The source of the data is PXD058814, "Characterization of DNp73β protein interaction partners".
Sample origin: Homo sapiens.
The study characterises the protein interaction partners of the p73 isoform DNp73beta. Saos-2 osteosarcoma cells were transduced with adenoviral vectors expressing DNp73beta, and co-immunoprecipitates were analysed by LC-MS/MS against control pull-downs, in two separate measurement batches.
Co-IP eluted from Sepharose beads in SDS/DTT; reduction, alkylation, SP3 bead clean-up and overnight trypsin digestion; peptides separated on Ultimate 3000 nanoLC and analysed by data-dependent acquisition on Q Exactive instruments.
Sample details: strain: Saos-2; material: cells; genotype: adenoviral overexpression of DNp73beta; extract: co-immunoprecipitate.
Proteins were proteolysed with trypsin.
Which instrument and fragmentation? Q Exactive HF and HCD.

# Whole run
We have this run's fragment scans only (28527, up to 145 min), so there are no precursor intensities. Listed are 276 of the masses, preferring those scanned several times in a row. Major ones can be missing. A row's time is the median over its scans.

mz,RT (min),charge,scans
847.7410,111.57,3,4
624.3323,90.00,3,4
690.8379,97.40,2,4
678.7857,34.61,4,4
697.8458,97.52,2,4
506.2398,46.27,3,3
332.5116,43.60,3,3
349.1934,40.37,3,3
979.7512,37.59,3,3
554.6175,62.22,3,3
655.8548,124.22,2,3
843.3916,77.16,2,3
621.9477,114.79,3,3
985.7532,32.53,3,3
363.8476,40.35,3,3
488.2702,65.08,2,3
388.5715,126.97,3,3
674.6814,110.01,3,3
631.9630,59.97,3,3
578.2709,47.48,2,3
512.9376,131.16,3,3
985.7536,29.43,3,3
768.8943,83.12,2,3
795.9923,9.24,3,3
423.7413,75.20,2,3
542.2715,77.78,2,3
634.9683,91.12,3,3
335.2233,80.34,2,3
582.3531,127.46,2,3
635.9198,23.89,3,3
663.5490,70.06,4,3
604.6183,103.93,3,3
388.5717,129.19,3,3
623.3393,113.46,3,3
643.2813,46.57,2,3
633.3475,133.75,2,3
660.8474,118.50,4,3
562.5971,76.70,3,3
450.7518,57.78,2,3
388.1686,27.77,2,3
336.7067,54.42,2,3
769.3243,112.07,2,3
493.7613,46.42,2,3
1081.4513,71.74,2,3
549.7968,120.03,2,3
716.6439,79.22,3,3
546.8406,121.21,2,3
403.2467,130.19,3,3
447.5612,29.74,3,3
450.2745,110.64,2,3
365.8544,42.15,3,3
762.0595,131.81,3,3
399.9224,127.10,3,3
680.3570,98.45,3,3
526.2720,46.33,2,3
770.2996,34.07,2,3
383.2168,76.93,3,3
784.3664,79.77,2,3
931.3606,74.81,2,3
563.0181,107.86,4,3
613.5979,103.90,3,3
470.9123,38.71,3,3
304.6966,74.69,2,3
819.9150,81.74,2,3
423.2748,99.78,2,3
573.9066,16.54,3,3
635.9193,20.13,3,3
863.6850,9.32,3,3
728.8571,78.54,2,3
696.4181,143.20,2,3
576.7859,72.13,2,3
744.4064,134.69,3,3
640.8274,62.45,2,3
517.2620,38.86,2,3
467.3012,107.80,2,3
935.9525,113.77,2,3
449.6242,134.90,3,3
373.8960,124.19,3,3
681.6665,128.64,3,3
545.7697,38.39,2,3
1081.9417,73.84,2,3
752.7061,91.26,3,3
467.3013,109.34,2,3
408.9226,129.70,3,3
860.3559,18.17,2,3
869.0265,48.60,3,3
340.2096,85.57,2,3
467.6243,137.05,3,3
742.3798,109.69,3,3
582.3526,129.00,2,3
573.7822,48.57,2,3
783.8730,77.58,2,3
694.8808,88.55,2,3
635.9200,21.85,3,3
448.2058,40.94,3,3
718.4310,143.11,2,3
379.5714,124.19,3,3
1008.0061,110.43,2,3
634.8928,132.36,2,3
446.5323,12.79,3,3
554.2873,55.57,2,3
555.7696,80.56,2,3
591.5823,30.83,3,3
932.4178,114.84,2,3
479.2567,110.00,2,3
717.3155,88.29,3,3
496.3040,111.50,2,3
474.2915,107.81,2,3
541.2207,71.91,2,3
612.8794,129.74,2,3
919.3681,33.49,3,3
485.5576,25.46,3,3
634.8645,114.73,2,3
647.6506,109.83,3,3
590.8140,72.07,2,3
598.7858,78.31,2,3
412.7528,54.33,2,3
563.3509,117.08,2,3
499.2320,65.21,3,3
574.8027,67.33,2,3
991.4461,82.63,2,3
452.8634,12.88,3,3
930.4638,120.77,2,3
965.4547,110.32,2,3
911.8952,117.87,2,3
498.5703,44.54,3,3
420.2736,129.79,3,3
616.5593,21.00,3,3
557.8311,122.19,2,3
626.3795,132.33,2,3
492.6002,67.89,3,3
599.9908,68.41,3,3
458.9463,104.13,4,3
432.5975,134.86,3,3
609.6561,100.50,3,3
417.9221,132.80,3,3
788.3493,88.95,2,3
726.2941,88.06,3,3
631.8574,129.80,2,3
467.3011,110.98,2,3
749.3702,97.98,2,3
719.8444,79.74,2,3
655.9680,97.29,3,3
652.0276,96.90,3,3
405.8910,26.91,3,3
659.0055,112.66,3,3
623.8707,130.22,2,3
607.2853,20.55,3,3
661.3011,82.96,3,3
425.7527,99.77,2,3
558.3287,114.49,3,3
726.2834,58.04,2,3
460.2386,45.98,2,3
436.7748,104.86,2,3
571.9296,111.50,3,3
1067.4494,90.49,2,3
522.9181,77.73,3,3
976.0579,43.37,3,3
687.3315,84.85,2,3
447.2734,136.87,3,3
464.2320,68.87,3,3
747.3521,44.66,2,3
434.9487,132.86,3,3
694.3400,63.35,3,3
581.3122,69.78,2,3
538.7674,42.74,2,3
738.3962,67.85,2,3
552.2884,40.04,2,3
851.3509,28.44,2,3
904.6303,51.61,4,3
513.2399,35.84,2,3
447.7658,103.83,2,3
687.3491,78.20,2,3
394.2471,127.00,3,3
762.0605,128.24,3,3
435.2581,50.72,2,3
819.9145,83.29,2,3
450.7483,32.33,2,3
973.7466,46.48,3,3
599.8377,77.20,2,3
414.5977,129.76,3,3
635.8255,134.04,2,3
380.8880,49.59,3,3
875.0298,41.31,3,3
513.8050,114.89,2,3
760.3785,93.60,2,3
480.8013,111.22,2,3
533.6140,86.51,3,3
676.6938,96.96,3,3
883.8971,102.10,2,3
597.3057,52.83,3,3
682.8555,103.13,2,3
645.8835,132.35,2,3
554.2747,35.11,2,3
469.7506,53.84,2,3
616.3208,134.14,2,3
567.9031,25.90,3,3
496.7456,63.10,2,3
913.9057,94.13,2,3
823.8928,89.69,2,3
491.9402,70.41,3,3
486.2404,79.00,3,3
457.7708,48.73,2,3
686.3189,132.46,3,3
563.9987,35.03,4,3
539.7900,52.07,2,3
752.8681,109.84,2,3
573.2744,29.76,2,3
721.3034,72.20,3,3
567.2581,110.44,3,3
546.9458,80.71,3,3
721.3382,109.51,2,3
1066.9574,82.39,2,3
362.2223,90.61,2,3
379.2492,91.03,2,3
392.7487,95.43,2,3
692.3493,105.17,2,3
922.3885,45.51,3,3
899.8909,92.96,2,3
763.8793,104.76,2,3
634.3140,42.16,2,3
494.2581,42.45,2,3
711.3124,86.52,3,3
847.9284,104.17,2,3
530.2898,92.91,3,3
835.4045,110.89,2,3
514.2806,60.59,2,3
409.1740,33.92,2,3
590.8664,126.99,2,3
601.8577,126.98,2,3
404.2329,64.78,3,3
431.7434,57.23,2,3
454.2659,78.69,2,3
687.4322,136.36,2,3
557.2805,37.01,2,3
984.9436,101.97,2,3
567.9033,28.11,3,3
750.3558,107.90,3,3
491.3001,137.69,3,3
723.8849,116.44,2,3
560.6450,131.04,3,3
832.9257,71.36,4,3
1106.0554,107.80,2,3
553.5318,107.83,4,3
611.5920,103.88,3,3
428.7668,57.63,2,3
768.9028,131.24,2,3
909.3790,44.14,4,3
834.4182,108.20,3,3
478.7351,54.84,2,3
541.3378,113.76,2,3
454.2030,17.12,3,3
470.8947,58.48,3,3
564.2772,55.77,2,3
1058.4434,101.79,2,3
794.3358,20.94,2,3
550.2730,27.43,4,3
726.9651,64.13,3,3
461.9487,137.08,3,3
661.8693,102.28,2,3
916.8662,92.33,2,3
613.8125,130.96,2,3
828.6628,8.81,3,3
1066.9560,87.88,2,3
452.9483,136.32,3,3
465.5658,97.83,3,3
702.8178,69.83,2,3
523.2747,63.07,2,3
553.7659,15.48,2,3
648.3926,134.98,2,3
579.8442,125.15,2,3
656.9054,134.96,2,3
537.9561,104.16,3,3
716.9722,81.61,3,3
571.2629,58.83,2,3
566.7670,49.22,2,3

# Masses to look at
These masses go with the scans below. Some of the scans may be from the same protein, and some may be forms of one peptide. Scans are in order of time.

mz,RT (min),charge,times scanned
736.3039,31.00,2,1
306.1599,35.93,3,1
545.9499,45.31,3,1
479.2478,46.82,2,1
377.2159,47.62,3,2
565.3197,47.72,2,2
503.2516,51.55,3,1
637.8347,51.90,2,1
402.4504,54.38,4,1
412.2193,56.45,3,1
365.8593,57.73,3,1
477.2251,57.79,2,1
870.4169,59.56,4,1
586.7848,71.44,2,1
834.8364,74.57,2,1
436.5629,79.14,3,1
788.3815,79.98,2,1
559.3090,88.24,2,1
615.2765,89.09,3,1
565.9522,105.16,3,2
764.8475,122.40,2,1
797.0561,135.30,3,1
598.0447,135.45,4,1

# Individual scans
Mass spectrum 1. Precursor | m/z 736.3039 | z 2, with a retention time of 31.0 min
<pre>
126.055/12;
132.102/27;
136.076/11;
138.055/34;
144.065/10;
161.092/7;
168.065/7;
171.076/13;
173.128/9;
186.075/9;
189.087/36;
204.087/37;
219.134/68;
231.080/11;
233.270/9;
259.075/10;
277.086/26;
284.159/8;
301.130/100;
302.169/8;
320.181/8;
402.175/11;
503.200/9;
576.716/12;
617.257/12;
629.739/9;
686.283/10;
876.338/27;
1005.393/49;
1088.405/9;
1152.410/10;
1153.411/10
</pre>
Peaks accounted for: 132.102 = y1 +L, 219.134 = y2 +S, 320.181 = y3 +T, 301.130 = b2 +YH, 402.175 = b3 +T, 617.257 = b5 +SQ, 876.338 = b8 +SGD, 1005.393 = b9 +E, 503.200 = b9(2+), 1152.410 = b10 +M(+15.99), 576.716 = b10(2+), 302.169 = y3-H2O, 686.283 = b6-H2O, 161.092 = int TS-CO, 171.076 = int TS-H2O, 189.087 = int TS, 259.075 = int EM(+15.99)-H2O, 277.086 = int EM(+15.99), 136.076 = Imm-Y, 1153.411 = b10 iso1
Sequence: YHTSQSGDEM(+15.99)TSL (prob. 0.99)

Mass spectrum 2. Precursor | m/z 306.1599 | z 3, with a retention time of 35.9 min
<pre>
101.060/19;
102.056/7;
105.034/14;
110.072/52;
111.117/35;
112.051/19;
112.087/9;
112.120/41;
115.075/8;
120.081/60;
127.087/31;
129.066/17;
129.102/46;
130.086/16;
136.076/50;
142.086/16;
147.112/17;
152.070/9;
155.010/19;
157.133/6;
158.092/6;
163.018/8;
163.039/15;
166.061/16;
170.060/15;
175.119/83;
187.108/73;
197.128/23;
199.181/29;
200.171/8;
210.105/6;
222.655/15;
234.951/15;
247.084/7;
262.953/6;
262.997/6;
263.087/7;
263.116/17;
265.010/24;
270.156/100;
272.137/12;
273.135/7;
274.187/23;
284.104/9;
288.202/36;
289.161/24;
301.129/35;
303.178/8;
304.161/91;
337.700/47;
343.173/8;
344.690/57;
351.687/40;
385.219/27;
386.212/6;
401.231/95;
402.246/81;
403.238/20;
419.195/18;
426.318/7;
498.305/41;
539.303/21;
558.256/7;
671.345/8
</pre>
Peaks accounted for: 175.119 = y1 +R, 289.161 = y2 +N, 402.246 = y3 +L, 539.303 = y4 +H, 270.156 = y4(2+), 351.687 = y5(2+) +Y, 158.092 = y1-NH3, 272.137 = y2-NH3, 385.219 = y3-NH3, 343.173 = y5-NH3(2+), 187.108 = a2, 110.072 = Imm-H, 112.087 = Imm-R-NH3, 136.076 = Imm-Y
Sequence: DVYHLNR (prob. 0.95)

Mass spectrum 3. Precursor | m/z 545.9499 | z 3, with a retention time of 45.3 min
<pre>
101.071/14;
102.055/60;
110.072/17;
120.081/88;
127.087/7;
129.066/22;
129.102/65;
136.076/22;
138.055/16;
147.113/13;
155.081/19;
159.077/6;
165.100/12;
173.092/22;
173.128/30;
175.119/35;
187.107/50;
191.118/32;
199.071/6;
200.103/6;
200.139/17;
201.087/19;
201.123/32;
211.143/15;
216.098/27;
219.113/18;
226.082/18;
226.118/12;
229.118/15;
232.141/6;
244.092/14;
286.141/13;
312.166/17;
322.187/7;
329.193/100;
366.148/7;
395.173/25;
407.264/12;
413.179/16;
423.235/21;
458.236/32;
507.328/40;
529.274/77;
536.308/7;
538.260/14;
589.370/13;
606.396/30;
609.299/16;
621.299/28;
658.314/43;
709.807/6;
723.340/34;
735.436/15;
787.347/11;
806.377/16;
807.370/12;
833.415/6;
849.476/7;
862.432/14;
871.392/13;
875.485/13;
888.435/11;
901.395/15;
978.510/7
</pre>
Peaks accounted for: 175.119 = y1 +R, 232.141 = y2 +G, 329.193 = y3 +P, 165.100 = y3(2+), 458.236 = y4 +E, 529.274 = y5 +A, 658.314 = y6 +E, 787.347 = y7 +E, 901.395 = y8 +N, 200.139 = b2 +KA, 507.328 = b5 +PPL, 606.396 = b6 +V, 735.436 = b7 +E, 849.476 = b8 +N, 978.510 = b9 +E, 312.166 = y3-NH3, 589.370 = b6-NH3, 407.264 = int PPLV, 536.308 = int PPLVE, 102.055 = Imm-E
Sequence: KAPPLVENEEAEPGR (prob. 0.99)
Apparently also in the isolation window: FAM(+15.99)NADTFR (2+), giving 219.113 = b2, 322.187 = y2, 366.148 = b3, 423.235 = y3, 538.260 = y4, 609.299 = y5, 723.340 = y6

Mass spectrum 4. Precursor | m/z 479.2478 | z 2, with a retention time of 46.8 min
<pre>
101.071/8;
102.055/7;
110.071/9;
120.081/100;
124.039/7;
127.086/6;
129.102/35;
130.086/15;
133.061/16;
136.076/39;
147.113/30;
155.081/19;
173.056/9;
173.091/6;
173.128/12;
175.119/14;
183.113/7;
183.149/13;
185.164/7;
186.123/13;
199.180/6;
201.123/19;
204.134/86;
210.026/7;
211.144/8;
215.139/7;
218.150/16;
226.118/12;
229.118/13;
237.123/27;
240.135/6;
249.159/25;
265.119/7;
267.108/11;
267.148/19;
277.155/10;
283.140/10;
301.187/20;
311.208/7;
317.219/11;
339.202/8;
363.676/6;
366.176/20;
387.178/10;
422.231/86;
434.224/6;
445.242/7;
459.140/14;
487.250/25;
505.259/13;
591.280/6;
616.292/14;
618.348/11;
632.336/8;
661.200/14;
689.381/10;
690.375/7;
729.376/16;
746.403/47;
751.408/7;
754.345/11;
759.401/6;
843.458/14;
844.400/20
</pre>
Peaks accounted for: 147.113 = y1 +K, 204.134 = y2 +G, 487.250 = y5 +GPE, 616.292 = y6 +E, 729.376 = y7 +I, 844.400 = y8 +D, 229.118 = b2 +ID, 129.102 = y1-H2O, 130.086 = y1-NH3, 186.123 = y2-H2O, 201.123 = a2, 102.055 = Imm-E
Sequence: IDIEGPEGK (prob. 0.50); or LDIEGPEGK (prob. 0.50)

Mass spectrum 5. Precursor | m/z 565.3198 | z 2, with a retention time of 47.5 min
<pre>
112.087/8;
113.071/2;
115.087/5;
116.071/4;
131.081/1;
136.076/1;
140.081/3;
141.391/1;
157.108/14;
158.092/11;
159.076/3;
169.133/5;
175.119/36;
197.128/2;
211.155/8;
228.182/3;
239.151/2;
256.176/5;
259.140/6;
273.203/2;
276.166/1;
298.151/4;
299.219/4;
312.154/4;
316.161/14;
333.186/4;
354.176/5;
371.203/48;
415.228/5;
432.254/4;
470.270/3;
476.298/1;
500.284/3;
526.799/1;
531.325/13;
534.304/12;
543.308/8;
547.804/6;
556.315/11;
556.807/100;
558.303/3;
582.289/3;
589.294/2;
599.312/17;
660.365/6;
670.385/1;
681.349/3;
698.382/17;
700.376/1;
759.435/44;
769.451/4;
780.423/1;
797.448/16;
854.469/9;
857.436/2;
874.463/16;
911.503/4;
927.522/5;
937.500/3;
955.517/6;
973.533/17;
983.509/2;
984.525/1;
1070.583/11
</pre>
Peaks accounted for: 175.119 = y1 +R, 276.166 = y2 +T, 333.186 = y3 +G, 432.254 = y4 +V, 660.365 = y6 +ID, 470.270 = b4, 698.382 = b6 +ID, 797.448 = b7 +V, 854.469 = b8 +G, 955.517 = b9 +T, 157.108 = y1-H2O, 158.092 = y1-NH3, 259.140 = y2-NH3, 316.161 = y3-NH3, 415.228 = y4-NH3, 681.349 = b6-NH3, 780.423 = b7-NH3, 937.500 = b9-H2O, 670.385 = a6, 769.451 = a7, 927.522 = a9, 556.315 = precursor-H2O(2+), 556.807 = precursor-NH3(2+), 131.081 = int GT-CO, 159.076 = int GT, 112.087 = Imm-R-NH3
Sequence: IERAIDVGTR (prob. 0.99)

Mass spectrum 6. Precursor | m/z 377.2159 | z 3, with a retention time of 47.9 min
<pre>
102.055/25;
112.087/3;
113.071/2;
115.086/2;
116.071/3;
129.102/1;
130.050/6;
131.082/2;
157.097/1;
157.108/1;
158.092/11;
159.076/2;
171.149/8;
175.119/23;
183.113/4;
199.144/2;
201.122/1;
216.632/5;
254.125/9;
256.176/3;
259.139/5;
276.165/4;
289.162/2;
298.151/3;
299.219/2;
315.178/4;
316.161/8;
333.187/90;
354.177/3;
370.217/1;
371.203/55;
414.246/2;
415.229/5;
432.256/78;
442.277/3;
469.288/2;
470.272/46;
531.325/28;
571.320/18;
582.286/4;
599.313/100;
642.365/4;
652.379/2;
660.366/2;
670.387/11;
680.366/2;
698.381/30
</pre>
The same neutral mass as scan 5, at another charge and at about the same time. The peaks in common include scan 5's b4, b6, y1, y2, y3, y4 and y6.
Peaks accounted for: 175.119 = y1 +R, 276.165 = y2 +T, 333.187 = y3 +G, 432.256 = y4 +V, 216.632 = y4(2+), 660.366 = y6 +ID, 470.272 = b4, 698.381 = b6 +ID, 157.108 = y1-H2O, 158.092 = y1-NH3, 259.139 = y2-NH3, 315.178 = y3-H2O, 316.161 = y3-NH3, 414.246 = y4-H2O, 415.229 = y4-NH3, 680.366 = b6-H2O, 442.277 = a4, 670.387 = a6, 129.102 = int VG-CO, 131.082 = int GT-CO, 157.097 = int VG, 159.076 = int GT, 102.055 = Imm-E, 112.087 = Imm-R-NH3
Sequence: IERAIDVGTR (prob. 0.99)

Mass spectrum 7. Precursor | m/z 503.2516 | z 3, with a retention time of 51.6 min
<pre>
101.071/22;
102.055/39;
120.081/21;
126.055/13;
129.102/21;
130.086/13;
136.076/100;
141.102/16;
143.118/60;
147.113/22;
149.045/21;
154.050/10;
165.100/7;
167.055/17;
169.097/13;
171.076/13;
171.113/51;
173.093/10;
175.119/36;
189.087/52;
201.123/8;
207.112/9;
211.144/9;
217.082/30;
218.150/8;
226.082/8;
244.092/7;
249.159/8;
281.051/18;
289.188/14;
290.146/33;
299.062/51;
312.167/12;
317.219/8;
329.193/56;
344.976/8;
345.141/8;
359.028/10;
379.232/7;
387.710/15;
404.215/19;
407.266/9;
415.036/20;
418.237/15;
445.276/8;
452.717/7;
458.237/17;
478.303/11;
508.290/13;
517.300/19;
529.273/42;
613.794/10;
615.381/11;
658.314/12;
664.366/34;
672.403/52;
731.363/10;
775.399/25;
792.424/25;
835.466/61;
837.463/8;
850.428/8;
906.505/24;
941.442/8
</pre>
Relative to scan 3, the neutral mass is about 128.09 Da lighter. The peaks in common include that scan's y1, y3, y3(2+), y4, y5 and y6. Shifted by that mass: that scan's b5 to 379.232 (b4 here), b6 to 478.303 (b5 here), b9 to 850.428 (b8 here).
Peaks accounted for: 175.119 = y1 +R, 329.193 = y3 +PG, 165.100 = y3(2+), 458.237 = y4 +E, 529.273 = y5 +A, 658.314 = y6 +E, 169.097 = b2 +AP, 379.232 = b4 +PL, 478.303 = b5 +V, 850.428 = b8 +ENE, 312.167 = y3-NH3, 141.102 = a2, 102.055 = Imm-E
Sequence: APPLVENEEAEPGR (prob. 0.99)

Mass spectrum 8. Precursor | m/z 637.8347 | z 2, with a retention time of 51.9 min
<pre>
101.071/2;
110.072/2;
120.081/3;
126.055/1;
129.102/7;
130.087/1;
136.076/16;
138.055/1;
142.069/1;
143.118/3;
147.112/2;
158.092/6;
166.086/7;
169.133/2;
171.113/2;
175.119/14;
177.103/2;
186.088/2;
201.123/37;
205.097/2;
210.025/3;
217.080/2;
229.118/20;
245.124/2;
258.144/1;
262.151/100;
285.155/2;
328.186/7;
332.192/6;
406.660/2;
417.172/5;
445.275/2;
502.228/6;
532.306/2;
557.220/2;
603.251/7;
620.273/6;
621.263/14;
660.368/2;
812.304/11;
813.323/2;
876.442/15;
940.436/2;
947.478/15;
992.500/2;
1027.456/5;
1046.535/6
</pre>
Peaks accounted for: 147.112 = y1 +K, 332.192 = y3 +GQ, 445.275 = y4 +L, 532.306 = y5 +S, 660.368 = y6 +Q, 876.442 = y8 +SE, 947.478 = y9 +A, 1046.535 = y10 +V, 229.118 = b2 +DI, 328.186 = b3 +V, 129.102 = y1-H2O, 130.087 = y1-NH3, 258.144 = y2-NH3, 201.123 = a2, 101.071 = Imm-Q
Sequence: DIVASEQSLGQK (prob. 0.99)

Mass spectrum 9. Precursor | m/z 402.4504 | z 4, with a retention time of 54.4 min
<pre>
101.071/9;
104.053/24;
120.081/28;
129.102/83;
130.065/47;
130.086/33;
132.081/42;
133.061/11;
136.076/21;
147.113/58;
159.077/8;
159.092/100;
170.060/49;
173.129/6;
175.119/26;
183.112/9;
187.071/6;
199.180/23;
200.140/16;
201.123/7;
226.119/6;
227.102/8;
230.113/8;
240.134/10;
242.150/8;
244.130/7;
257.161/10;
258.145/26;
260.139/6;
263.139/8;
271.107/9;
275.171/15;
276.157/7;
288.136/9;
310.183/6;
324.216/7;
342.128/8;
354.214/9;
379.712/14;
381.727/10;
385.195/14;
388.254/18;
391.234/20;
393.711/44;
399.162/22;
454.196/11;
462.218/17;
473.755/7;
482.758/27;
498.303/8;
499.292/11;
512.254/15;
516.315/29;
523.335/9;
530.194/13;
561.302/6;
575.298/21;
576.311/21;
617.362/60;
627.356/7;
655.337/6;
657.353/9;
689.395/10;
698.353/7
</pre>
Peaks accounted for: 147.113 = y1 +K, 391.234 = y3 +PF, 324.216 = y5(2+) +KK, 381.727 = y6(2+) +D, 482.758 = y8(2+) +SD, 530.194 = b5, 129.102 = y1-H2O, 130.086 = y1-NH3, 473.755 = y8-H2O(2+), 104.053 = Imm-M, 120.081 = Imm-F
Sequence: MPEDGLSDDKKPFK (prob. 0.90)

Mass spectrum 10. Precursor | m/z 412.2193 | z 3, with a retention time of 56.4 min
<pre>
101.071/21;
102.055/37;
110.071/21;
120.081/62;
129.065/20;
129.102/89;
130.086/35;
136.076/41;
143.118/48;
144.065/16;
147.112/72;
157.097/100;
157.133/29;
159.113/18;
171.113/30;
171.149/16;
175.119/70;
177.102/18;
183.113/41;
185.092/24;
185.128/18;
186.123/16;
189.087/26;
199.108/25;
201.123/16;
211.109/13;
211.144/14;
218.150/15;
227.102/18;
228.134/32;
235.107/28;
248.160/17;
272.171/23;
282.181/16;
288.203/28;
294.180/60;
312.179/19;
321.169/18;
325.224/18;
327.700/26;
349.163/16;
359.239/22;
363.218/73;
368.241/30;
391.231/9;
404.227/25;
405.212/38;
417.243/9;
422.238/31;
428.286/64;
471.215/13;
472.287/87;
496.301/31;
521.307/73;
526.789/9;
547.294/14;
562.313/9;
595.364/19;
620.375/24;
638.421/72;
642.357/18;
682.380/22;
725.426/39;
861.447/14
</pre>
Peaks accounted for: 147.112 = y1 +K, 294.180 = y2 +F, 422.238 = y3 +Q, 521.307 = y4 +V, 620.375 = y5 +V, 171.113 = b2 +VA, 228.134 = b3 +G, 471.215 = b5 +QD, 129.102 = y1-H2O, 130.086 = y1-NH3, 404.227 = y3-H2O, 405.212 = y3-NH3, 861.447 = y8-H2O, 143.118 = a2, 101.071 = Imm-Q, 120.081 = Imm-F
Sequence: VAGQDGSVVQFK (prob. 0.99)

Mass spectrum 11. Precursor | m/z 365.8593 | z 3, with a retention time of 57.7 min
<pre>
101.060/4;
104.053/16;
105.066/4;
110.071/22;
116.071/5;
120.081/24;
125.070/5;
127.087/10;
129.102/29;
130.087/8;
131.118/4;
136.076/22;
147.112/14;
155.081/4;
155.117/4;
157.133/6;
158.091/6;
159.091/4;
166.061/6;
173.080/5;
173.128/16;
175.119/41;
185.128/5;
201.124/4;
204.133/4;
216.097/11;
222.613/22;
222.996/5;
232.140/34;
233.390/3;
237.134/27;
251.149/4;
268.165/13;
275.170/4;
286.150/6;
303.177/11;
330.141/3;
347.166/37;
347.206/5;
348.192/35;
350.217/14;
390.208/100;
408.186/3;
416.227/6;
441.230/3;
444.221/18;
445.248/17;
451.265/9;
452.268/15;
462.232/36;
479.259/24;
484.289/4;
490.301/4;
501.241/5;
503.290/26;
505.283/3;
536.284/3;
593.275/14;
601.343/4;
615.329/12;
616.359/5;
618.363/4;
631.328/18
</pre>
Peaks accounted for: 175.119 = y1 +R, 303.177 = y2 +Q, 390.208 = y3 +S, 503.290 = y4 +I, 347.206 = b3 +KAF, 462.232 = b4 +D, 593.275 = b5 +M, 158.091 = y1-NH3, 286.150 = y2-NH3, 444.221 = b4-H2O, 222.613 = b4-H2O(2+), 104.053 = Imm-M, 120.081 = Imm-F
Sequence: KAFDMISQR (prob. 0.99)
Apparently also in the isolation window: VHIEIGPDGR (3+), giving 232.140 = y2, 237.134 = b2, 347.166 = y3, 350.217 = b3, 479.259 = b4, 501.241 = y5

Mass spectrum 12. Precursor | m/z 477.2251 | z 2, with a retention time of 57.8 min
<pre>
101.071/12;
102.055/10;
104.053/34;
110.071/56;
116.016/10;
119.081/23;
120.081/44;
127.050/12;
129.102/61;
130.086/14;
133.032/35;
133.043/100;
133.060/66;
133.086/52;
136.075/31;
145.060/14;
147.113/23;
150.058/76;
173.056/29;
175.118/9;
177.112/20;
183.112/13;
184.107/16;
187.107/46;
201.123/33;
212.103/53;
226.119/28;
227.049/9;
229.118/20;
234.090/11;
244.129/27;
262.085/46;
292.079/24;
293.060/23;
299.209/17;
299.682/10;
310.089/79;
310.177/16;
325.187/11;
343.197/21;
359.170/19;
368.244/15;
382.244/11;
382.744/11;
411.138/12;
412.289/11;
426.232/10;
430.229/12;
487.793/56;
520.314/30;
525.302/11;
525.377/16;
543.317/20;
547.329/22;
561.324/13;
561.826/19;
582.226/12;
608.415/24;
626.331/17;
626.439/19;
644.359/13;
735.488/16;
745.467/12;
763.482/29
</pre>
Peaks accounted for: 150.058 = y1 +M, 310.089 = y2 +C(+57.02), 411.138 = y3 +T, 244.129 = b2 +DK, 343.197 = b3 +V, 430.229 = b4 +S, 543.317 = b5 +L, 644.359 = b6 +T, 292.079 = y2-H2O, 226.119 = b2-H2O, 325.187 = b3-H2O, 525.302 = b5-H2O, 104.053 = Imm-M, 133.043 = Imm-C(cam)
Sequence: DKVSLTC(+57.02)M (prob. 0.99)

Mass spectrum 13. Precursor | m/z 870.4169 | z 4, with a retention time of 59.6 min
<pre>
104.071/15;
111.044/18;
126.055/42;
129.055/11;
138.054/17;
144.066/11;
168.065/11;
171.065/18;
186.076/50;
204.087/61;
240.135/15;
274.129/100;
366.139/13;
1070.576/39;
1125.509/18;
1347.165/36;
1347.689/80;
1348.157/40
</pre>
Peaks accounted for: -
Sequence: unknown

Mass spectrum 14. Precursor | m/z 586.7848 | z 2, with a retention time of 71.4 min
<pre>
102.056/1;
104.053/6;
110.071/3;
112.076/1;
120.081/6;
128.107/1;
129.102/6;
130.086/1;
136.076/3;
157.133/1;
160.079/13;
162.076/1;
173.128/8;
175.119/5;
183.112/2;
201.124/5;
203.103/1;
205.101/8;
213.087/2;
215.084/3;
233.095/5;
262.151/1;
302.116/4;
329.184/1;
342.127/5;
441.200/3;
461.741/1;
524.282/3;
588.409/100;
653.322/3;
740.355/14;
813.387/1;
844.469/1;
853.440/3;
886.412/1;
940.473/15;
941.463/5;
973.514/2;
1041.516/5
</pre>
Peaks accounted for: 175.119 = y1 +R, 262.151 = y2 +S, 524.282 = y4 +YV, 653.322 = y5 +E, 740.355 = y6 +S, 853.440 = y7 +L, 940.473 = y8 +S, 1041.516 = y9 +T, 233.095 = b2 +MT, 215.084 = b2-H2O, 302.116 = b3-H2O, 205.101 = a2, 102.056 = Imm-E, 104.053 = Imm-M, 136.076 = Imm-Y
Sequence: MTSLSEYVSR (prob. 0.99)

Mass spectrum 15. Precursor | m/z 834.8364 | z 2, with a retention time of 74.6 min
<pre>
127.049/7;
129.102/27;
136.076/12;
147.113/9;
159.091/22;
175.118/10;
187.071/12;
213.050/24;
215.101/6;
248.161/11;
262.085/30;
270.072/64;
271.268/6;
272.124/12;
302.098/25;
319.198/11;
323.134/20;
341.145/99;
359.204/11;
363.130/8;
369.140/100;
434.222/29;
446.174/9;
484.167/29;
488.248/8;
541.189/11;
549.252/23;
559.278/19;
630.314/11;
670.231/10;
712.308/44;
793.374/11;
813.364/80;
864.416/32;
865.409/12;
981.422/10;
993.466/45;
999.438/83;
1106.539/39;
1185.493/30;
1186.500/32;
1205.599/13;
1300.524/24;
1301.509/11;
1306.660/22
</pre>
Peaks accounted for: -
Sequence: unknown

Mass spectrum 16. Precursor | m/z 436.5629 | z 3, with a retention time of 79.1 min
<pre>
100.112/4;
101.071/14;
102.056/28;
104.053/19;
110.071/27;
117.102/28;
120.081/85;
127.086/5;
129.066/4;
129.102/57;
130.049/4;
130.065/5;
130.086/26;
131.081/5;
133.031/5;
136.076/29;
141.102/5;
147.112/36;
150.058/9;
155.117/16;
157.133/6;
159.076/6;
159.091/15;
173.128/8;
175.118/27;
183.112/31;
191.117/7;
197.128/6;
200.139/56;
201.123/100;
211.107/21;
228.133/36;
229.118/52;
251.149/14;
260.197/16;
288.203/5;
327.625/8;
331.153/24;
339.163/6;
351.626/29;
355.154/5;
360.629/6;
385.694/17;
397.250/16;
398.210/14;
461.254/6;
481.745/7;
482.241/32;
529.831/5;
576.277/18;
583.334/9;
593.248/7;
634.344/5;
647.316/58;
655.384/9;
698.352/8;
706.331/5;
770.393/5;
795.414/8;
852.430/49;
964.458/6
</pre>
Peaks accounted for: 147.112 = y1 +K, 260.197 = y2 +L, 397.250 = y3 +H, 583.334 = y4 +W, 795.414 = y6 +PD, 398.210 = y6(2+), 852.430 = y7 +G, 229.118 = b2 +VE, 129.102 = y1-H2O, 130.086 = y1-NH3, 481.745 = y8-H2O(2+), 482.241 = y8-NH3(2+), 211.107 = b2-H2O, 201.123 = a2, 101.071 = Imm-Q, 102.056 = Imm-E, 110.071 = Imm-H, 159.091 = Imm-W
Sequence: VEVQGPDWHLK (prob. 0.99)

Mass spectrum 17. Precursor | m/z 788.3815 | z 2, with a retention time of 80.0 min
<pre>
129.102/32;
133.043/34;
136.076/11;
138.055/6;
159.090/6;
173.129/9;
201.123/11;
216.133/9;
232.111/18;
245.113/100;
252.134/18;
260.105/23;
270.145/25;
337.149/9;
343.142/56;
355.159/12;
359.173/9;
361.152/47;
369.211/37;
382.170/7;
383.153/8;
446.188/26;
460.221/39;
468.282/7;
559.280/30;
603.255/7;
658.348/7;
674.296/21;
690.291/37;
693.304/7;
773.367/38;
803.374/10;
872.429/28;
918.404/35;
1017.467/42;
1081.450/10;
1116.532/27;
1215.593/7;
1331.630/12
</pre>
Peaks accounted for: 245.113 = y2 +PE, 603.255 = y5 +KDD, 690.291 = y6 +S, 803.374 = y7 +I, 918.404 = y8 +D, 1017.467 = y9 +V, 1116.532 = y10 +V, 1215.593 = y11 +V, 201.123 = b2 +VT, 361.152 = b3 +C(+57.02), 460.221 = b4 +V, 559.280 = b5 +V, 658.348 = b6 +V, 773.367 = b7 +D, 1331.630 = b12, 343.142 = b3-H2O, 173.129 = a2, 216.133 = int SK, 232.111 = int C(+57.02)V-CO, 260.105 = int C(+57.02)V, 359.173 = int C(+57.02)VV, 446.188 = int SKDD, 133.043 = Imm-C(cam)
Sequence: VTC(+57.02)VVVDISKDDPE (prob. 0.99)

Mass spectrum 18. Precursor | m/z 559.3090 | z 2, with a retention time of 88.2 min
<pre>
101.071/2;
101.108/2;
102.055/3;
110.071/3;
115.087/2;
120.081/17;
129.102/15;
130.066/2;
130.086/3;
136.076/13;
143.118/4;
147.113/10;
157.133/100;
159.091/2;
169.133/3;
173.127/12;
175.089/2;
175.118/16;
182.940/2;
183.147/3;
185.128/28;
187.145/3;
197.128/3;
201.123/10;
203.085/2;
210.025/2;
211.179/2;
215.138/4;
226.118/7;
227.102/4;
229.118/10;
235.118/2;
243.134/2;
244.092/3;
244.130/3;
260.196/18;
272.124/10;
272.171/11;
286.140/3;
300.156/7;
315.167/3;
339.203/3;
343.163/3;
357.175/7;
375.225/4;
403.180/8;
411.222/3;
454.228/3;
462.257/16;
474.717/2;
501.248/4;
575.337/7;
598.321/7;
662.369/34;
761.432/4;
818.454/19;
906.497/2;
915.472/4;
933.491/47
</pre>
Peaks accounted for: 147.113 = y1 +K, 260.196 = y2 +L, 375.225 = y3 +D, 462.257 = y4 +S, 575.337 = y5 +I, 662.369 = y6 +S, 761.432 = y7 +V, 818.454 = y8 +G, 933.491 = y9 +D, 185.128 = b2 +AL, 300.156 = b3 +D, 357.175 = b4 +G, 129.102 = y1-H2O, 130.086 = y1-NH3, 915.472 = y9-H2O, 157.133 = a2, 173.127 = int SI-CO, 201.123 = int SI, 226.118 = int GVS-H2O, 229.118 = int LD, 244.130 = int GVS, 272.124 = int DGV, 286.140 = int LDG, 403.180 = int SISD, 101.108 = Imm-K
Sequence: ALDGVSISDLK (prob. 0.99)

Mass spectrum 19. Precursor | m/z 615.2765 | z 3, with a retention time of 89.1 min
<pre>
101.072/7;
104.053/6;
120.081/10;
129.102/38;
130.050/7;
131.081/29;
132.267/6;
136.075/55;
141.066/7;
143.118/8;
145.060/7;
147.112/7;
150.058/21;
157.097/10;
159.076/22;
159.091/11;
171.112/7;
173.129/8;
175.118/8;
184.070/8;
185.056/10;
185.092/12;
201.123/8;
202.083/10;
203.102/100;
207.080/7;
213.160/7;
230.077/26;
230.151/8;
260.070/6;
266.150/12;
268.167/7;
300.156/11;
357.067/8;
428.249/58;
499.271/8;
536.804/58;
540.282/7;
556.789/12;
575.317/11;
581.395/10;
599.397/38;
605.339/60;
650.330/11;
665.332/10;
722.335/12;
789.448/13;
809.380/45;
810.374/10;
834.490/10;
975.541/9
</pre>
Peaks accounted for: 175.118 = y1 +R, 605.339 = y5, 834.490 = y7 +TK, 499.271 = y8(2+) +Y, 556.789 = y9(2+) +D, 230.077 = b2 +ND, 202.083 = a2, 136.075 = Imm-Y, 159.091 = Imm-W
Sequence: NDNDSWDYTKPYLGR (prob. 0.75)

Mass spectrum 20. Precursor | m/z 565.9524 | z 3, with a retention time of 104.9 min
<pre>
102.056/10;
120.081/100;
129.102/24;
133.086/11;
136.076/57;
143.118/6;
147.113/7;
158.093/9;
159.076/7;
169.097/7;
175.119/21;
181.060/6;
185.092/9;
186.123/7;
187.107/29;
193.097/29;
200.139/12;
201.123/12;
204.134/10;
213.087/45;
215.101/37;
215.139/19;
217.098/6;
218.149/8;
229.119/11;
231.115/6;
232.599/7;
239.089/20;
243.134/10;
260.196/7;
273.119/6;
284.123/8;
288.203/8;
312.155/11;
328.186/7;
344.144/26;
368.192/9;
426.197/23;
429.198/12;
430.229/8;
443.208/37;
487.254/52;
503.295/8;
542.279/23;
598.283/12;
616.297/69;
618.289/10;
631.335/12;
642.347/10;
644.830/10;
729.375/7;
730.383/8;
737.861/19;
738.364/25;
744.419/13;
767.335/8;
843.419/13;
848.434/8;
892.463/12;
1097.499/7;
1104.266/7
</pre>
Peaks accounted for: -
Sequence: no confident match

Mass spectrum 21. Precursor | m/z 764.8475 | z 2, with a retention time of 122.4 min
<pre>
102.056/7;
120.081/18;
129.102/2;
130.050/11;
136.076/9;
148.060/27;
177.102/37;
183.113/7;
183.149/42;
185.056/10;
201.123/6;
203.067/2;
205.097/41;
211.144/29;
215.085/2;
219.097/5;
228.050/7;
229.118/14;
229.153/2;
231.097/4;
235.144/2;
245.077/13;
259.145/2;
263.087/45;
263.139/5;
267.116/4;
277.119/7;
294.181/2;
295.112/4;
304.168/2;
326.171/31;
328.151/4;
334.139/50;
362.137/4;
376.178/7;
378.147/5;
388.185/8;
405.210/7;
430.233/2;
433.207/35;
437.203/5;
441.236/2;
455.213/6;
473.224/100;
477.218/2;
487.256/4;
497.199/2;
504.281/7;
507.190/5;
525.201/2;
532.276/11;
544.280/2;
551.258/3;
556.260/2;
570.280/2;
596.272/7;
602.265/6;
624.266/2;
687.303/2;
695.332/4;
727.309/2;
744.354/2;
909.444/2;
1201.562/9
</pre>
Peaks accounted for: 148.060 = y1 +E, 263.087 = y2 +D, 473.224 = y4 +PI, 602.265 = y5 +E, 205.097 = b2 +GF, 334.139 = b3 +E, 433.207 = b4 +V, 532.276 = b5 +V, 130.050 = y1-H2O, 245.077 = y2-H2O, 455.213 = y4-H2O, 177.102 = a2, 405.210 = a4, 504.281 = a5, 183.149 = int PI-CO, 201.123 = int EV-CO, 211.144 = int PI, 229.118 = int EV, 231.097 = int TE, 235.144 = int VY-CO, 263.139 = int VY, 267.116 = int YM-CO, 277.119 = int FE, 295.112 = int YM, 326.171 = int PID, 328.151 = int TEP, 362.137 = int MTE, 441.236 = int TEPI, 525.201 = int YMTE, 102.056 = Imm-E, 120.081 = Imm-F, 136.076 = Imm-Y
Sequence: GFEVVYMTEPIDE (prob. 0.99)

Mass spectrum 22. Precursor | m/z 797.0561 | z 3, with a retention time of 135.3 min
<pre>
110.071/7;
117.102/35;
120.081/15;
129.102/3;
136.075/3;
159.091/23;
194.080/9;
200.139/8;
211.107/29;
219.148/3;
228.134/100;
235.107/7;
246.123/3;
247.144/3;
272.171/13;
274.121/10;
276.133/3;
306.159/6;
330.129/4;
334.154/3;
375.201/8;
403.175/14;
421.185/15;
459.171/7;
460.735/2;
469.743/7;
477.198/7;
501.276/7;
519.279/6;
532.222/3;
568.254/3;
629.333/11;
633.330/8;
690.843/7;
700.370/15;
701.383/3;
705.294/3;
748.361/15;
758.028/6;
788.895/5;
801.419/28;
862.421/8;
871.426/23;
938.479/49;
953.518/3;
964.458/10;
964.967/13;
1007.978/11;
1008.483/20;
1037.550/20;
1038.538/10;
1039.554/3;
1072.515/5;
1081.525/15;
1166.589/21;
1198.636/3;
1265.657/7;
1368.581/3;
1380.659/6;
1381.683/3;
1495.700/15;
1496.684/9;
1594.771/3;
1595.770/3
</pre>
Peaks accounted for: 272.171 = y2 +PR, 501.276 = y4 +TQ, 629.333 = y5 +Q, 700.370 = y6 +A, 801.419 = y7 +T, 938.479 = y8 +H, 469.743 = y8(2+), 1037.550 = y9 +V, 519.279 = y9(2+), 1166.589 = y10 +E, 1265.657 = y11 +V, 633.330 = y11(2+), 690.843 = y12(2+) +D, 1495.700 = y13 +D, 748.361 = y13(2+), 1594.771 = y14 +V, 871.426 = y15(2+) +F, 964.458 = y16(2+) +W, 1007.978 = y17(2+) +S, 1081.525 = y18(2+) +F, 228.134 = b2 +VQ, 375.201 = b3 +F, 460.735 = y8-H2O(2+), 788.895 = y14-H2O(2+), 862.421 = y15-H2O(2+), 1072.515 = y18-H2O(2+), 211.107 = b2-NH3, 200.139 = a2, 219.148 = int FV-CO, 235.107 = int FS, 247.144 = int FV, 276.133 = int QF, 306.159 = int WF-CO, 330.129 = int VDD, 334.154 = int WF, 403.175 = int FSW-H2O, 421.185 = int FSW, 459.171 = int DDVE, 477.198 = int FVDD, 568.254 = int FSWF, 110.071 = Imm-H, 120.081 = Imm-F, 159.091 = Imm-W, 964.967 = y16(2+) iso1, 1008.483 = y17(2+) iso1, 1595.770 = y14 iso1
Sequence: VQFSWFVDDVEVHTAQTQPR (prob. 0.99)

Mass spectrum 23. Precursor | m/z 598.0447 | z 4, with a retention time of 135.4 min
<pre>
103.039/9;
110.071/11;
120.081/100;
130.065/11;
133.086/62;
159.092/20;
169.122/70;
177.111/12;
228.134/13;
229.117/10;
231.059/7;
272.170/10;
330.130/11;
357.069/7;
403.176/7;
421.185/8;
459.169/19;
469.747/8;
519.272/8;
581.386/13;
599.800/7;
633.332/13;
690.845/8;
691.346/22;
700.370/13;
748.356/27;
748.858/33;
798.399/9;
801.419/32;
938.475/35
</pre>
The same neutral mass as scan 22, at another charge and at about the same time. Recurring here: scan 22's y6, y7, y8, y8(2+), y9(2+), y11(2+), y12(2+) and y13(2+).
Peaks accounted for: 272.170 = y2 +PR, 700.370 = y6, 801.419 = y7 +T, 938.475 = y8 +H, 469.747 = y8(2+), 519.272 = y9(2+) +V, 633.332 = y11(2+) +VE, 690.845 = y12(2+) +D, 748.356 = y13(2+) +D, 228.134 = b2 +VQ, 229.117 = int VE, 231.059 = int DD, 330.130 = int VDD, 403.176 = int FSW-H2O, 421.185 = int FSW, 459.169 = int DDVE, 110.071 = Imm-H, 120.081 = Imm-F, 159.092 = Imm-W, 748.858 = y13(2+) iso1
Sequence: VQFSWFVDDVEVHTAQTQPR (prob. 0.90)

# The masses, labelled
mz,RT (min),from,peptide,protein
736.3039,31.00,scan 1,YHTSQSGDEM(+15.99)TSL,HSP90AB1
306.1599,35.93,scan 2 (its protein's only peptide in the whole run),DVYHLNR,MAZ (or a close relative) (rests on one peptide)
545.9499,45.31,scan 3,KAPPLVENEEAEPGR,GIPC1
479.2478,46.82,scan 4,IDIEGPEGK (I or L uncertain),AHNAK
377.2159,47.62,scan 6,IERAIDVGTR,EDF1
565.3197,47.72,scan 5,IERAIDVGTR,EDF1
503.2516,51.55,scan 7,APPLVENEEAEPGR,GIPC1
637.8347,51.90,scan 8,DIVASEQSLGQK,MCM4
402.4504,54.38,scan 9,MPEDGLSDDKKPFK,CALD1
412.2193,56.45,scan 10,VAGQDGSVVQFK,SUMO2 (or a close relative)
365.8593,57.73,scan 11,KAFDMISQR,GIPC1
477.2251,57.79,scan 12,DKVSLTC(+57.02)M,-
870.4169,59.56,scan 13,unlabelled,-
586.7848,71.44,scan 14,MTSLSEYVSR,HSP90AB1
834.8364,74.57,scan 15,unlabelled,-
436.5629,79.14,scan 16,VEVQGPDWHLK,AHNAK
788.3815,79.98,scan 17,VTC(+57.02)VVVDISKDDPE,-
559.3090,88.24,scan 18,ALDGVSISDLK,RPA1
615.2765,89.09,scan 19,NDNDSWDYTKPYLGR (uncertain),"HNRNPLL, if the peptide is right"
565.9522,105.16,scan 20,unlabelled,-
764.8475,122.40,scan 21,GFEVVYMTEPIDE,HSP90AB1 (or a close relative)
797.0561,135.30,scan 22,VQFSWFVDDVEVHTAQTQPR,-
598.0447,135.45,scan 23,VQFSWFVDDVEVHTAQTQPR,-

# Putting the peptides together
- Scans 1, 14 and 21: 3 peptides of Heat shock protein HSP 90-beta (HSP90AB1, P08238). These scans cover residues 457-475 and 507-519 of its 724 residues. 1 of the peptides could also come from a close relative.
- Scans 3, 7 and 11: 3 peptides of PDZ domain-containing protein GIPC1 (GIPC1, O14908). These scans cover residues 10-24 and 216-224 of its 333 residues.
- Scans 4 and 16: 2 peptides of Neuroblast differentiation-associated protein AHNAK (AHNAK, Q09666). These scans cover residues 866-876 and 1627-1635 of its 5890 residues.